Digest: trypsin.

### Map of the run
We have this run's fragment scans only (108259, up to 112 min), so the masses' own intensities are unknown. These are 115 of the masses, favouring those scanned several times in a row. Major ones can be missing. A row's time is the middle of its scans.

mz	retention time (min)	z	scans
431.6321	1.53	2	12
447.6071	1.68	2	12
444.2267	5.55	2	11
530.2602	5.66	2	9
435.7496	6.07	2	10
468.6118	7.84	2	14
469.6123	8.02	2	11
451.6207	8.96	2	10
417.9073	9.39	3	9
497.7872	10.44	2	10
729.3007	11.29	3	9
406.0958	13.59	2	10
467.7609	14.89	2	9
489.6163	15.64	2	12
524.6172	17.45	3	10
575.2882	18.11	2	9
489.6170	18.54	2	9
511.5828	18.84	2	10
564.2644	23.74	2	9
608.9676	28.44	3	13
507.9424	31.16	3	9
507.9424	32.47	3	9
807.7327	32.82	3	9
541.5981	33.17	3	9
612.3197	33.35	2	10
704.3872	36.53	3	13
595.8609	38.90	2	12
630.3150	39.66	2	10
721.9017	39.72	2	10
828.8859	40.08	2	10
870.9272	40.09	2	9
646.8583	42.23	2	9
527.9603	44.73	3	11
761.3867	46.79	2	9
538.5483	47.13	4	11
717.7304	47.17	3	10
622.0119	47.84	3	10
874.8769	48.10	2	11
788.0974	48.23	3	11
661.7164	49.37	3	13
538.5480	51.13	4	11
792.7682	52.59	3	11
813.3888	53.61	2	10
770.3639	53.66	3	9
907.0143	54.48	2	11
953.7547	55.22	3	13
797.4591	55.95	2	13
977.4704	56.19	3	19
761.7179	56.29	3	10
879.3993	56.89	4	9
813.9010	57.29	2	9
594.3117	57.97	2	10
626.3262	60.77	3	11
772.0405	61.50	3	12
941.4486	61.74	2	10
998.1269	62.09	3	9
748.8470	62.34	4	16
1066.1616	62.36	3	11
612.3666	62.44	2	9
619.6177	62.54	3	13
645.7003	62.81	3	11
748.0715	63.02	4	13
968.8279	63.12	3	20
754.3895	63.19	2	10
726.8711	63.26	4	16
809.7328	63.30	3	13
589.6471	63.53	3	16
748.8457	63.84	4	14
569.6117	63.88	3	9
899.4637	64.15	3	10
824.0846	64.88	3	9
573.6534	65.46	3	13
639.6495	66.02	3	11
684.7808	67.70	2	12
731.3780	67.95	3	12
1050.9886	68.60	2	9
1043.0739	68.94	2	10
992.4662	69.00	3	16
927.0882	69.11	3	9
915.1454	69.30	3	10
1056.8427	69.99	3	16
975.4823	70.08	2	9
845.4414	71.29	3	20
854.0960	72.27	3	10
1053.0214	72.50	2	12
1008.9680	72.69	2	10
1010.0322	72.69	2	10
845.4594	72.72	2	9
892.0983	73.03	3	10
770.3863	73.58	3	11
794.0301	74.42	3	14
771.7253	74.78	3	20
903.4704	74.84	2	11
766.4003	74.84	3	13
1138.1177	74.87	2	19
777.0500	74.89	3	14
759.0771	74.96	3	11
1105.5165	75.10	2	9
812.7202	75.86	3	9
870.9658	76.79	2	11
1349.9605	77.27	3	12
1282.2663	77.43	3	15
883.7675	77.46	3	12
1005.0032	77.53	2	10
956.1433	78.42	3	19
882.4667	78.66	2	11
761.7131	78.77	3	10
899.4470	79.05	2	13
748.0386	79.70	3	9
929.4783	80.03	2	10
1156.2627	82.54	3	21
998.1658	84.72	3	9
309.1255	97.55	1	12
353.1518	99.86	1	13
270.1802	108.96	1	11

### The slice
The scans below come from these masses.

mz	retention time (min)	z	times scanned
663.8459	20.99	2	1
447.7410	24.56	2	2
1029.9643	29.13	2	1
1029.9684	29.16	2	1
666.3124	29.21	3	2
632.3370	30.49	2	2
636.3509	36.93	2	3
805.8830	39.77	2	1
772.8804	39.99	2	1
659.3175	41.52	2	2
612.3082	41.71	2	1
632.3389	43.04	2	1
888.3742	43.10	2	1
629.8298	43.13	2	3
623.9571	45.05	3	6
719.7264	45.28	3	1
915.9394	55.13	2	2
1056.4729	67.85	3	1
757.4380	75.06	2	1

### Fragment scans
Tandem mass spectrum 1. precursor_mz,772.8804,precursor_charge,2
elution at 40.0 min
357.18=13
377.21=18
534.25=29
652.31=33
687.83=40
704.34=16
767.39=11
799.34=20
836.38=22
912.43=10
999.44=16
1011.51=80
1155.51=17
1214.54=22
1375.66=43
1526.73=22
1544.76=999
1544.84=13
Hits:
#1 GIAYEPFKESFEK (90%)
Ion assignments:
- 534.25: b5
- 652.31: y10²⁺
- 687.83: y11²⁺
- 767.39: y6
- 1011.51: y8
- 1544.76: parent

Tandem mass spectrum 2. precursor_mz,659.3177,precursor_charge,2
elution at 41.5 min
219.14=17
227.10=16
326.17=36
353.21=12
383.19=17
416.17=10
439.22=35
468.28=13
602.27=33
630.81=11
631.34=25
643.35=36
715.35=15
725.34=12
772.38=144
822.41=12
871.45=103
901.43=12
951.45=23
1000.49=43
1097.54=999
Hits:
#1 GYPEVGLYYEK (99%)
Ion assignments:
- 227.10: internal-PE
- 439.22: y3
- 602.27: y4
- 630.81: y10²⁺
- 715.35: y5
- 772.38: y6
- 871.45: y7
- 1000.49: y8
- 1097.54: y9

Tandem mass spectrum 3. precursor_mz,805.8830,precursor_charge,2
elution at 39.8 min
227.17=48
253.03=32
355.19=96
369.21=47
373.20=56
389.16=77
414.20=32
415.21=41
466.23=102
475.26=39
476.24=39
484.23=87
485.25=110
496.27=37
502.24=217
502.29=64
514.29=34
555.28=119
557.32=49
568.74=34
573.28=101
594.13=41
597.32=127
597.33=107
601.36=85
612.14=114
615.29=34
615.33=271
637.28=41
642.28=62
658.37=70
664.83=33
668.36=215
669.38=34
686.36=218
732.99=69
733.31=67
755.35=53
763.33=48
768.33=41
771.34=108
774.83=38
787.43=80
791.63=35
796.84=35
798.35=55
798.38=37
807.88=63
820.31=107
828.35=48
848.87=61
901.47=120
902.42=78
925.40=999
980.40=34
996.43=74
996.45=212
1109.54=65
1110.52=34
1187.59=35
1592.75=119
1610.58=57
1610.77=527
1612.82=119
Hits:
#1 LSATELAPGESC[Carbamidomethyl]TFK (99%)
Ion assignments:
- 355.19: b4-H2O
- 373.20: b4
- 389.16: internal-SATE
- 484.23: b5-H2O
- 502.24: b5
- 555.28: y10²⁺
- 597.32: b6-H2O
- 615.33: b6
- 642.28: y5
- 658.37: a7
- 668.36: b7-H2O
- 686.36: b7
- 771.34: y6
- 828.35: y7
- 925.40: y8
- 996.45: y9
- 1109.54: y10
- 1610.77: parent

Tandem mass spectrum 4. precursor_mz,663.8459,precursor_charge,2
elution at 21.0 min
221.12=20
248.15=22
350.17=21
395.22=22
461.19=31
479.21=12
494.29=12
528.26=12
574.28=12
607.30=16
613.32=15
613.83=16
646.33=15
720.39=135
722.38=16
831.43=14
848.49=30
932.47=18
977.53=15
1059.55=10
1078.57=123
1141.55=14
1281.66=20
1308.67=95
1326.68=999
Hits:
#1 TFTEKPEVFTK (99%)
Ion assignments:
- 221.12: a2
- 350.17: b3
- 395.22: y3
- 461.19: b4-H2O
- 479.21: b4
- 494.29: y4
- 574.28: internal-PEVFT
- 607.30: b5
- 613.32: y10²⁺
- 613.83: y10²⁺ M+1
- 720.39: y6
- 848.49: y7
- 932.47: b8
- 977.53: y8
- 1078.57: y9
- 1326.68: parent

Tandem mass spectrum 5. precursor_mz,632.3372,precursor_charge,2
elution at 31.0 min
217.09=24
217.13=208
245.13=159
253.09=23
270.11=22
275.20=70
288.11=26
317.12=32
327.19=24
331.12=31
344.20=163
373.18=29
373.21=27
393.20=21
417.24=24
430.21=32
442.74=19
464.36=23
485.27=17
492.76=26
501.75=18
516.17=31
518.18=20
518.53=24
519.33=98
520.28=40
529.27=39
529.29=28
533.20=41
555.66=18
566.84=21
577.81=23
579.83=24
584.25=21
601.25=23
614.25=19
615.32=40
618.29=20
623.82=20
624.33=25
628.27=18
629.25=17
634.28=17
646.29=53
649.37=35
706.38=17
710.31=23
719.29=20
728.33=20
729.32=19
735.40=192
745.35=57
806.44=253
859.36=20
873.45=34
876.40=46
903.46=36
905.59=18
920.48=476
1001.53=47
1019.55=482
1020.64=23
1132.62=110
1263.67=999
Hits:
#1 MLVNASEMLKK (99%)
Ion assignments:
- 217.13: a2
- 245.13: b2
- 275.20: y2
- 344.20: b3
- 519.33: y4
- 529.27: b5
- 623.82: parent-NH3²⁺
- 728.33: b7-NH3
- 735.40: y6
- 745.35: b7
- 806.44: y7
- 859.36: b8-NH3
- 876.40: b8
- 903.46: y8-NH3
- 920.48: y8
- 1001.53: y9-H2O
- 1019.55: y9
- 1132.62: y10
- 1263.67: parent

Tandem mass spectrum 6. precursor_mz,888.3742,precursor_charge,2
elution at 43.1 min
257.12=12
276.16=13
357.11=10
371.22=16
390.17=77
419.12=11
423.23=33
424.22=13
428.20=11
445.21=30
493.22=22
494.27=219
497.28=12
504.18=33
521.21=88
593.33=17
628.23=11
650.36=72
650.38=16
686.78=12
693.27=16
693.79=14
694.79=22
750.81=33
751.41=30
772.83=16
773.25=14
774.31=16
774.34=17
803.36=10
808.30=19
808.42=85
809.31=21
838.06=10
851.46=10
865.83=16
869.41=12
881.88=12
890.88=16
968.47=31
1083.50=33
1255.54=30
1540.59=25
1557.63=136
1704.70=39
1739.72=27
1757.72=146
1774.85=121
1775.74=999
Hits:
#1 AFGNMGDDC[Carbamidomethyl]GTGVAFTR (99%)
Ion assignments:
- 390.17: b4
- 419.12: internal-MGDD
- 423.23: y3
- 493.22: a5
- 494.27: y4
- 504.18: b5-NH3
- 521.21: b5
- 593.33: y5
- 650.36: y6
- 693.27: b7
- 693.79: y13²⁺
- 750.81: y14²⁺
- 751.41: y7
- 808.30: b8
- 808.42: y8
- 968.47: y9
- 1083.50: y10
- 1255.54: y12
- 1540.59: y15-NH3
- 1557.63: y15
- 1704.70: y16
- 1775.74: parent

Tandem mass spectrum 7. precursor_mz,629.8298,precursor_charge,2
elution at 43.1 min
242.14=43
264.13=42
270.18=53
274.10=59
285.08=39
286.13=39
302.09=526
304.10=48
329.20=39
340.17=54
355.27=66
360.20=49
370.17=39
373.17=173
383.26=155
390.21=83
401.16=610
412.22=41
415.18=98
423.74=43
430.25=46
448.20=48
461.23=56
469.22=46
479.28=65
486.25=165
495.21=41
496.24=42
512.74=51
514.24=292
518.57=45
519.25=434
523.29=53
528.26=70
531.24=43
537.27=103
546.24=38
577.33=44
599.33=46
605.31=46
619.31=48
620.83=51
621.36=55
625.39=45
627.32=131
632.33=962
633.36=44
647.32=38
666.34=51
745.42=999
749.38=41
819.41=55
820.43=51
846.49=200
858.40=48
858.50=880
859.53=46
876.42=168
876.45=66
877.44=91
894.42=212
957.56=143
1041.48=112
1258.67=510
Hits:
#1 DGEVILLENTR (99%)
Ion assignments:
- 274.10: a3
- 302.09: b3
- 390.21: y3
- 401.16: b4
- 479.28: y8²⁺
- 486.25: a5
- 496.24: b5-H2O
- 514.24: b5
- 519.25: y4
- 620.83: parent-H2O²⁺
- 627.32: b6
- 632.33: y5
- 745.42: y6
- 858.50: y7
- 957.56: y8
Apparently also in the isolation window: VGILGATGMVGQR (2+), giving b3 270.18, y3 360.20, y6 647.32, y9 876.42

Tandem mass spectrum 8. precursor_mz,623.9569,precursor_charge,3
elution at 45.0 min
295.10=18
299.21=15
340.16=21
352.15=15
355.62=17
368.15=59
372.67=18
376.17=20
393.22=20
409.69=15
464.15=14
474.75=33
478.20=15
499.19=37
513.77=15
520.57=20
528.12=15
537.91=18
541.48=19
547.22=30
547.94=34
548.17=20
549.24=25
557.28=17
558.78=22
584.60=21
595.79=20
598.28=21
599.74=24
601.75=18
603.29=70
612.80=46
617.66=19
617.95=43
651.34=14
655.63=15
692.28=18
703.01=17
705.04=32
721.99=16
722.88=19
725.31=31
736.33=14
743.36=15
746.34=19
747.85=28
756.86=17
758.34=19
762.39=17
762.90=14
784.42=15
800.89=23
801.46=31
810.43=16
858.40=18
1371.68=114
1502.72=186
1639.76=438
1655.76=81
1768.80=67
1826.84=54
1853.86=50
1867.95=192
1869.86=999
Hits:
#1 TEHMFFEGNRIDAFR (99%)
Ion assignments:
- 340.16: a3
- 368.15: b3
- 393.22: y3
- 474.75: y8²⁺
- 499.19: b4
- 547.22: b9²⁺
- 612.80: y10²⁺
- 617.95: parent-H2O³⁺
- 743.36: y12-NH3²⁺
- 1371.68: y11
- 1502.72: y12
- 1639.76: y13
- 1768.80: y14
- 1869.86: parent

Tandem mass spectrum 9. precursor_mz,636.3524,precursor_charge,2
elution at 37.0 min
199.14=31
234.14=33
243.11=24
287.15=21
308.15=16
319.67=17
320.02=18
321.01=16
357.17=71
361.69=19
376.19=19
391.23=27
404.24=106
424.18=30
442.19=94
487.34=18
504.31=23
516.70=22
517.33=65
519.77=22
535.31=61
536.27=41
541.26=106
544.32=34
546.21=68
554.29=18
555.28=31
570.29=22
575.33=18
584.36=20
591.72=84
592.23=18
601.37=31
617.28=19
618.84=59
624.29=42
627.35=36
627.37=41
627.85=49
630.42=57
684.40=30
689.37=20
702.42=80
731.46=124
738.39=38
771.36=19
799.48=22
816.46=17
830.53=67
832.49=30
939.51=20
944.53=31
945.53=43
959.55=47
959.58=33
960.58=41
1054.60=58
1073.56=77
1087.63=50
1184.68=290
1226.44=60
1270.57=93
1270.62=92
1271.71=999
Hits:
#1 SPQEVTLIAVSK (90%)
Ion assignments:
- 234.14: y2
- 357.17: internal-QEV
- 404.24: y4
- 424.18: b4-H2O
- 442.19: b4
- 517.33: y5
- 535.31: y10-H2O²⁺
- 541.26: b5
- 544.32: y10²⁺
- 555.28: internal-PQEVT
- 624.29: b6-H2O
- 627.35: parent-H2O²⁺
- 627.85: parent-NH3²⁺
- 630.42: y6
- 731.46: y7
- 830.53: y8
- 939.51: b9
- 959.58: y9
- 1087.63: y10
- 1184.68: y11
- 1271.71: parent

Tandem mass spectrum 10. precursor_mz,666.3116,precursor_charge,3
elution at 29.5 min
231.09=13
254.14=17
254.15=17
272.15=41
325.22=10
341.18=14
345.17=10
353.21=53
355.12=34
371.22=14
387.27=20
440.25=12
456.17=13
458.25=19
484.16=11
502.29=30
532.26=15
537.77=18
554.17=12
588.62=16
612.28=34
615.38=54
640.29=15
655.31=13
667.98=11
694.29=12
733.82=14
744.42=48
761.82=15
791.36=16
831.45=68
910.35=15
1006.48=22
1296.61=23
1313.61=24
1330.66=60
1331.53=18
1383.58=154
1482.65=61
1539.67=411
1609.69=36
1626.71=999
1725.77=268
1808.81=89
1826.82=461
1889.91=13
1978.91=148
Hits:
#1 GITVSGVC[Carbamidomethyl]C[Carbamidomethyl]TSNEVAMRR (90%)
Ion assignments:
- 254.15: b3-H2O
- 272.15: b3
- 345.17: internal-TVSG
- 353.21: b4-H2O
- 371.22: b4
- 440.25: b5-H2O
- 458.25: b5
- 532.26: y9²⁺
- 612.28: y10²⁺
- 761.82: y13-NH3²⁺
- 1383.58: y11
- 1482.65: y12
- 1539.67: y13
- 1609.69: y14-NH3
- 1626.71: y14
- 1725.77: y15
- 1808.81: y16-H2O
- 1826.82: y16

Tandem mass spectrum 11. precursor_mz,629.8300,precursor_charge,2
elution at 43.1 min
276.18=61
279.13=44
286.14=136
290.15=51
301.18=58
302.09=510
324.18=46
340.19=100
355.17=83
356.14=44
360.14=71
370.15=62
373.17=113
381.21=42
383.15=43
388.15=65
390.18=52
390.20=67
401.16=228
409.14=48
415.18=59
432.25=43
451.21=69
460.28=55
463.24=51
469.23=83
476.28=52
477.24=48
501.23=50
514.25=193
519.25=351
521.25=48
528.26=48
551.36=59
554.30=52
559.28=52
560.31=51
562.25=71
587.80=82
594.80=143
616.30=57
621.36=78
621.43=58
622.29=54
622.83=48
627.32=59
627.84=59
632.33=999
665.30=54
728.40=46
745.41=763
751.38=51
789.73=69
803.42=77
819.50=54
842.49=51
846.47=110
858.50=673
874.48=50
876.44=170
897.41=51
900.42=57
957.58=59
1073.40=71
Same precursor as scan 7 and at about the same time. Recurring here: scan 7's b4, b5, b6, y3, y4, y5, y6 and y7.
Hits:
#1 DGEVILLENTR (99%)
Ion assignments:
- 286.14: internal-GEV
- 302.09: b3
- 383.15: b4-H2O
- 390.20: y3
- 401.16: b4
- 514.25: b5
- 519.25: y4
- 627.32: b6
- 632.33: y5
- 745.41: y6
- 858.50: y7

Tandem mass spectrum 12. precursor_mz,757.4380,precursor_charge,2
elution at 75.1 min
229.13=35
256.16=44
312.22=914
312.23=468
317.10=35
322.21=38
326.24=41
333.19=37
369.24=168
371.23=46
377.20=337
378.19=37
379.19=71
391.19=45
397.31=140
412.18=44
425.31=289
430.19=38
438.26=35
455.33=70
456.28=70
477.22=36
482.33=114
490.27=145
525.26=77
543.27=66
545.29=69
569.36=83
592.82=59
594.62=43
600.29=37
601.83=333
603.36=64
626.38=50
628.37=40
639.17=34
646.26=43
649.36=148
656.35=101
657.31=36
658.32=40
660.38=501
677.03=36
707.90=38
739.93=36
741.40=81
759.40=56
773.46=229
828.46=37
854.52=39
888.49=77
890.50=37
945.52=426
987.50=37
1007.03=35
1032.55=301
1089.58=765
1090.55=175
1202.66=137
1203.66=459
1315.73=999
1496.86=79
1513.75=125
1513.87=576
Hits:
#1 VVILGSGDIGLIMAR (99%)
Ion assignments:
- 229.13: y2-NH3
- 312.23: b3
- 326.24: internal-VIL
- 371.23: internal-ILGS
- 377.20: y3
- 425.31: b4
- 482.33: b5
- 490.27: y4
- 545.29: y11²⁺
- 569.36: b6
- 592.82: y12-H2O²⁺
- 601.83: y12²⁺
- 603.36: y5
- 626.38: b7
- 649.36: y13-H2O²⁺
- 660.38: y6
- 707.90: y14²⁺
- 741.40: b8
- 773.46: y7
- 888.49: y8
- 945.52: y9
- 1032.55: y10
- 1089.58: y11
- 1202.66: y12
- 1315.73: y13
- 1513.87: parent

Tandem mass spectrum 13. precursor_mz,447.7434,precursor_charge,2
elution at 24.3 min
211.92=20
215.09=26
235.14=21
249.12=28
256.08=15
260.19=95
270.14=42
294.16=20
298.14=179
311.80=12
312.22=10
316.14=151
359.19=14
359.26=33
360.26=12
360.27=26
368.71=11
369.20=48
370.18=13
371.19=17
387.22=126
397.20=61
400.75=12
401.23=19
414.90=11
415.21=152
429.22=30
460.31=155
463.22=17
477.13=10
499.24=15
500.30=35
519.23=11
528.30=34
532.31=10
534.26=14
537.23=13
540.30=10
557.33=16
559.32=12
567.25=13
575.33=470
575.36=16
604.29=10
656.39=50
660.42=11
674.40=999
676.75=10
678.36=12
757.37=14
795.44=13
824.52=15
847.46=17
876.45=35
Hits:
#1 GYVDTVIK (99%)
Ion assignments:
- 260.19: y2
- 359.26: y3
- 415.21: internal-VDTV
- 460.31: y4
- 557.33: y5-H2O
- 575.33: y5
- 656.39: y6-H2O
- 674.40: y6

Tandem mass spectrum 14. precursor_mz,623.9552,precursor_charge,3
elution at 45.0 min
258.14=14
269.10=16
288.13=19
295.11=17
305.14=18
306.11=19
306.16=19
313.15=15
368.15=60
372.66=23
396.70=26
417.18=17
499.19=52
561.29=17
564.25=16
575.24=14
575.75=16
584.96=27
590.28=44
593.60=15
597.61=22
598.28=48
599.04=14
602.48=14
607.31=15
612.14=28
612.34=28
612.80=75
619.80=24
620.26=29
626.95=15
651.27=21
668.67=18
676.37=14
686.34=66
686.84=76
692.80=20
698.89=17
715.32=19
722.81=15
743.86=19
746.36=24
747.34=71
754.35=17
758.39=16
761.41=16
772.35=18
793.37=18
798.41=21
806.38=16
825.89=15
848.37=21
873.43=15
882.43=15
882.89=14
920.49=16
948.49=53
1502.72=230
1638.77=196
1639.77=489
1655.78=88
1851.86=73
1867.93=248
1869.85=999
Same precursor as scan 8 and at about the same time. The peaks in common include scan 8's b3, b4, y10²⁺, y12 and y13.
Hits:
#1 TEHMFFEGNRIDAFR (90%)
Ion assignments:
- 368.15: b3
- 499.19: b4
- 590.28: y14³⁺
- 612.80: y10²⁺
- 686.34: y11²⁺
- 686.84: y11²⁺ M+1
- 848.37: b14²⁺
- 948.49: y8
- 1502.72: y12
- 1639.77: y13
- 1869.85: parent

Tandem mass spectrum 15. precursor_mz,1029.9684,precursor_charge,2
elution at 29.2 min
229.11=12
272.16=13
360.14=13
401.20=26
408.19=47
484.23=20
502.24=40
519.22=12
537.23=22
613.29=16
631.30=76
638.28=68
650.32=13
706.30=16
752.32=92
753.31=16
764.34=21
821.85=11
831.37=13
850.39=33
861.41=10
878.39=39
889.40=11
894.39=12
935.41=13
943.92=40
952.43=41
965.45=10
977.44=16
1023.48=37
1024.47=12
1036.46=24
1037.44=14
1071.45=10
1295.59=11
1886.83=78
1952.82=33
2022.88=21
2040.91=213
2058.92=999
Hits:
#1 TAVETFDNGTATVNTETC[Carbamidomethyl]K (99%)
Ion assignments:
- 272.16: b3
- 401.20: b4
- 408.19: y3
- 484.23: b5-H2O
- 502.24: b5
- 519.22: y4-H2O
- 537.23: y4
- 631.30: b6-H2O
- 638.28: y5
- 752.32: y6
- 764.34: b7
- 850.39: a8
- 878.39: b8
- 894.39: y16²⁺
- 935.41: b9
- 943.92: y17²⁺
- 952.43: y8
- 1023.48: y9
- 1036.46: b10
- 1295.59: y12
- 1886.83: y17
- 2058.92: parent

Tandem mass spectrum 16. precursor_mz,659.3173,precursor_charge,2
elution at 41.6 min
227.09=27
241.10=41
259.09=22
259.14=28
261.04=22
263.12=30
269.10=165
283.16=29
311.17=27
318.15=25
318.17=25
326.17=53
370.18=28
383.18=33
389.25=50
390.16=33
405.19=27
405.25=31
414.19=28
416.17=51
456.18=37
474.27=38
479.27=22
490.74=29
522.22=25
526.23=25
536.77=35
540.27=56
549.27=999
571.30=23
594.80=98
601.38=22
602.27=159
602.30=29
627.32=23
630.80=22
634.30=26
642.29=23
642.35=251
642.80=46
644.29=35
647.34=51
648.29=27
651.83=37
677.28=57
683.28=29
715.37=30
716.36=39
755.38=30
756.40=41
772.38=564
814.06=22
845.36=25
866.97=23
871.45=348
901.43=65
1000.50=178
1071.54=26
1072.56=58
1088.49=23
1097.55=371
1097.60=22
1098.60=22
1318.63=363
The same precursor as scan 2 and at about the same time. The peaks in common include scan 2's y4, y5, y6, y7, y8, y9 and y10²⁺.
Hits:
#1 GYPEVGLYYEK (99%)
Ion assignments:
- 318.15: b3
- 326.17: internal-PEV
- 456.18: internal-YYE
- 540.27: y9-H2O²⁺
- 549.27: y9²⁺
- 602.27: y4
- 630.80: y10²⁺
- 715.37: y5
- 716.36: b7
- 755.38: y6-NH3
- 772.38: y6
- 871.45: y7
- 1000.50: y8
- 1097.55: y9

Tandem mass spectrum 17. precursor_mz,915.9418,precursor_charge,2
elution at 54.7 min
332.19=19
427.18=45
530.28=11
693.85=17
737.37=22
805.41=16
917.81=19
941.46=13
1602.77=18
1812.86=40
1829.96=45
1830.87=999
Hits:
#1 DLESINAFHELTEQGK (90%)
Ion assignments:
- 332.19: y3
- 427.18: b4-H2O
- 693.85: y12²⁺
- 737.37: y13²⁺
- 941.46: y8
- 1602.77: y14
- 1830.87: parent

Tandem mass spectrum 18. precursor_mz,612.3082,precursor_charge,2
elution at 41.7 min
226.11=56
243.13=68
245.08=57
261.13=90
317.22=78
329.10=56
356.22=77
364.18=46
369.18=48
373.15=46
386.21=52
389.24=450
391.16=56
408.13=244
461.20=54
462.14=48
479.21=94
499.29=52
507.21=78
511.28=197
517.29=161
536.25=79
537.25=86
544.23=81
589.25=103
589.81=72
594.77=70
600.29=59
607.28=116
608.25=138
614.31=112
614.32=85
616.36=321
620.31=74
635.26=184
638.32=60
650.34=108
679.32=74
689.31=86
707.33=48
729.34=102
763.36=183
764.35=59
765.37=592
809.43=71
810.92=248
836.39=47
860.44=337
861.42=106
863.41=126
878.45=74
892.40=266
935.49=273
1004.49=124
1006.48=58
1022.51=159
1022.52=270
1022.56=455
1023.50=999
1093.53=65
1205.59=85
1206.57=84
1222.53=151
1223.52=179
Hits:
#1 TVYDEVQKEI (99%)
Ion assignments:
- 243.13: y2-H2O
- 356.22: internal-VQK
- 364.18: b3
- 389.24: y3
- 408.13: internal-YDE
- 461.20: b4-H2O
- 479.21: b4
- 499.29: y4-H2O
- 517.29: y4
- 608.25: b5
- 616.36: y5
- 679.32: a6
- 689.31: b6-H2O
- 707.33: b6
- 860.44: y7
- 1006.48: y8-NH3
- 1023.50: y8

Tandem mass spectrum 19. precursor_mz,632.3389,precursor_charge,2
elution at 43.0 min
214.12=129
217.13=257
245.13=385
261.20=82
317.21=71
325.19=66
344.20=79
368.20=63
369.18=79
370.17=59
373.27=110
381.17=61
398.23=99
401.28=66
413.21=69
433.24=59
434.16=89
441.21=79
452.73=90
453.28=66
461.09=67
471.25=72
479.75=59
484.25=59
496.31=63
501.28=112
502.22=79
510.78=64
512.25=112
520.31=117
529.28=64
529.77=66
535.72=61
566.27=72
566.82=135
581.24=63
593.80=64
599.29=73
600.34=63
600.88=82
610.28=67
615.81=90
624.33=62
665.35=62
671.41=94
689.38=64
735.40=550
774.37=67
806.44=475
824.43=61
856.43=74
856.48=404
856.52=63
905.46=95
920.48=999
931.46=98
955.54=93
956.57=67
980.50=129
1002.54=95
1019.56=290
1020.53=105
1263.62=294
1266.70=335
The same precursor as scan 5, but 12 min later. The peaks in common include that scan's b3, b5, y6, y7, y8 and y9.
Hits:
#1 MLVNASEMLKK (99%)
Ion assignments:
- 344.20: b3
- 368.20: y6²⁺
- 398.23: internal-LVNA
- 501.28: a5
- 512.25: b5-NH3
- 529.28: b5
- 566.82: y10²⁺
- 599.29: b6-NH3
- 735.40: y6
- 806.44: y7
- 920.48: y8
- 1019.56: y9

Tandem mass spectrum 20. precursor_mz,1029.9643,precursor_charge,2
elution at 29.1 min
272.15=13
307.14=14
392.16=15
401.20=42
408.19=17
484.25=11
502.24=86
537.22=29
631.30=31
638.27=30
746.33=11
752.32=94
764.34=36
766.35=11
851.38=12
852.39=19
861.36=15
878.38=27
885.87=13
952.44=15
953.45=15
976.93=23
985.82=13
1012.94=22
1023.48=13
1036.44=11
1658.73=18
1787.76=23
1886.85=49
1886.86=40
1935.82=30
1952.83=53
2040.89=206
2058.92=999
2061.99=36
The same precursor as scan 15 and at about the same time. Recurring here: that scan's b10, y3, y4, y5, y6, y8, y9 and y17.
Hits:
#1 TAVETFDNGTATVNTETC[Carbamidomethyl]K (99%)
Ion assignments:
- 272.15: b3
- 307.14: y2
- 401.20: b4
- 408.19: y3
- 502.24: b5
- 537.22: y4
- 631.30: b6-H2O
- 638.27: y5
- 746.33: b7-H2O
- 752.32: y6
- 764.34: b7
- 851.38: y7
- 861.36: b8-NH3
- 878.38: b8
- 885.87: y16-NH3²⁺
- 952.44: y8
- 1023.48: y9
- 1036.44: b10
- 1658.73: y15
- 1787.76: y16
- 1886.85: y17
- 2058.92: parent

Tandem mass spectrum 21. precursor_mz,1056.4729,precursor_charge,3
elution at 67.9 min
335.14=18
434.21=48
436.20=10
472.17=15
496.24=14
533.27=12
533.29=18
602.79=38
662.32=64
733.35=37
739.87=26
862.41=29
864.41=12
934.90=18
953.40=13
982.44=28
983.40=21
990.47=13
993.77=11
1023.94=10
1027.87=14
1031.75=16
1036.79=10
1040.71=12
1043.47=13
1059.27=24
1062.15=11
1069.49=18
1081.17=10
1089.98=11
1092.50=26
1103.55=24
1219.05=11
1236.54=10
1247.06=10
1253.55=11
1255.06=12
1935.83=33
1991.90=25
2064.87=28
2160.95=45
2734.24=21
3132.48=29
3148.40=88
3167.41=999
Hits:
#1 VEIYHGGTWGTVC[Carbamidomethyl]DDSWTIQEAEVVC[Carbamidomethyl]R (90%)
Ion assignments:
- 335.14: y2
- 434.21: y3
- 533.29: y4
- 602.79: y10²⁺
- 662.32: y5
- 862.41: y7
- 982.44: b17²⁺
- 990.47: y8
- 1023.94: b18-H2O²⁺
- 1103.55: y9
- 1253.55: b22²⁺
- 1255.06: y22-NH3²⁺
- 2064.87: b18
- 2734.24: b24
- 3167.41: parent

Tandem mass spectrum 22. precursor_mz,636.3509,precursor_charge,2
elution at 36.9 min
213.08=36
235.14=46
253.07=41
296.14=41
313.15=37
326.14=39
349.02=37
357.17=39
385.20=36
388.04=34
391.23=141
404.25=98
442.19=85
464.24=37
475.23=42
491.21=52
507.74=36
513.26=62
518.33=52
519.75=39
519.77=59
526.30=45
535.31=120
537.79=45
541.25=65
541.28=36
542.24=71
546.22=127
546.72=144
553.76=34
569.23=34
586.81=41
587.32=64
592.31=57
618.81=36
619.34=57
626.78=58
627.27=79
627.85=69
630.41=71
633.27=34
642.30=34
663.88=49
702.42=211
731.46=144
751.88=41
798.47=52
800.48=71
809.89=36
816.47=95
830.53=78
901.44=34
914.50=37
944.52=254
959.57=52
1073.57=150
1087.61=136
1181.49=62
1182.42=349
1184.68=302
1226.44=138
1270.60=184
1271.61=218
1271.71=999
The same precursor as scan 9 and at about the same time. Recurring here: that scan's b4, y4, y7, y8, y9 and y11.
Hits:
#1 SPQEVTLIAVSK (90%)
Ion assignments:
- 313.15: b3
- 404.25: y4
- 442.19: b4
- 535.31: y10-H2O²⁺
- 627.85: parent-NH3²⁺
- 642.30: b6
- 731.46: y7
- 830.53: y8
- 959.57: y9
- 1184.68: y11
- 1271.71: parent

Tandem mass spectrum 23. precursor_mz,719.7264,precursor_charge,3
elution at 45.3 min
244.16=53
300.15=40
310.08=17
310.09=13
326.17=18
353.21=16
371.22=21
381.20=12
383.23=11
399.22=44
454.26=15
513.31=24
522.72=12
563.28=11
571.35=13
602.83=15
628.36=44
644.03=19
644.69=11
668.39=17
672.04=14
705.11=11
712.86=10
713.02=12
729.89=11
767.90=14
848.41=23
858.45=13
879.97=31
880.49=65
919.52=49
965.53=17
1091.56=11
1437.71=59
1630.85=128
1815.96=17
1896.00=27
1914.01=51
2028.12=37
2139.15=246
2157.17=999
Hits:
#1 EVAVKPEVTLGDYKGVEVPK (99%)
Ion assignments:
- 244.16: y2
- 300.15: b3
- 326.17: internal-PEV
- 381.20: b4-H2O
- 399.22: b4
- 454.26: y4-H2O
- 571.35: y5
- 602.83: y11²⁺
- 628.36: y6
- 879.97: y16²⁺
- 919.52: y8
- 1091.56: y10
- 1630.85: y15
- 1896.00: b18-H2O
- 1914.01: b18
- 2028.12: y19
- 2157.17: parent

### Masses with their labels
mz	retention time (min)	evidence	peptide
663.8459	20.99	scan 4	TFTEKPEVFTK
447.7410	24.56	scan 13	GYVDTVIK
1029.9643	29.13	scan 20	TAVETFDNGTATVNTETC[Carbamidomethyl]K
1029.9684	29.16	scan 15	TAVETFDNGTATVNTETC[Carbamidomethyl]K
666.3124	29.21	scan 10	GITVSGVC[Carbamidomethyl]C[Carbamidomethyl]TSNEVAMRR
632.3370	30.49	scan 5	MLVNASEMLKK
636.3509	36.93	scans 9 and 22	SPQEVTLIAVSK
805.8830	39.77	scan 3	LSATELAPGESC[Carbamidomethyl]TFK
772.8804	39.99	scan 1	GIAYEPFKESFEK
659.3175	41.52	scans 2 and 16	GYPEVGLYYEK
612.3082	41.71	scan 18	TVYDEVQKEI
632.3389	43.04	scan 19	MLVNASEMLKK
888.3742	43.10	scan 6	AFGNMGDDC[Carbamidomethyl]GTGVAFTR
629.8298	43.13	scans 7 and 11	DGEVILLENTR
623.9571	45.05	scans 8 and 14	TEHMFFEGNRIDAFR
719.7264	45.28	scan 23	EVAVKPEVTLGDYKGVEVPK
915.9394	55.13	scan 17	DLESINAFHELTEQGK
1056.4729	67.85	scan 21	VEIYHGGTWGTVC[Carbamidomethyl]DDSWTIQEAEVVC[Carbamidomethyl]R
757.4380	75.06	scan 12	VVILGSGDIGLIMAR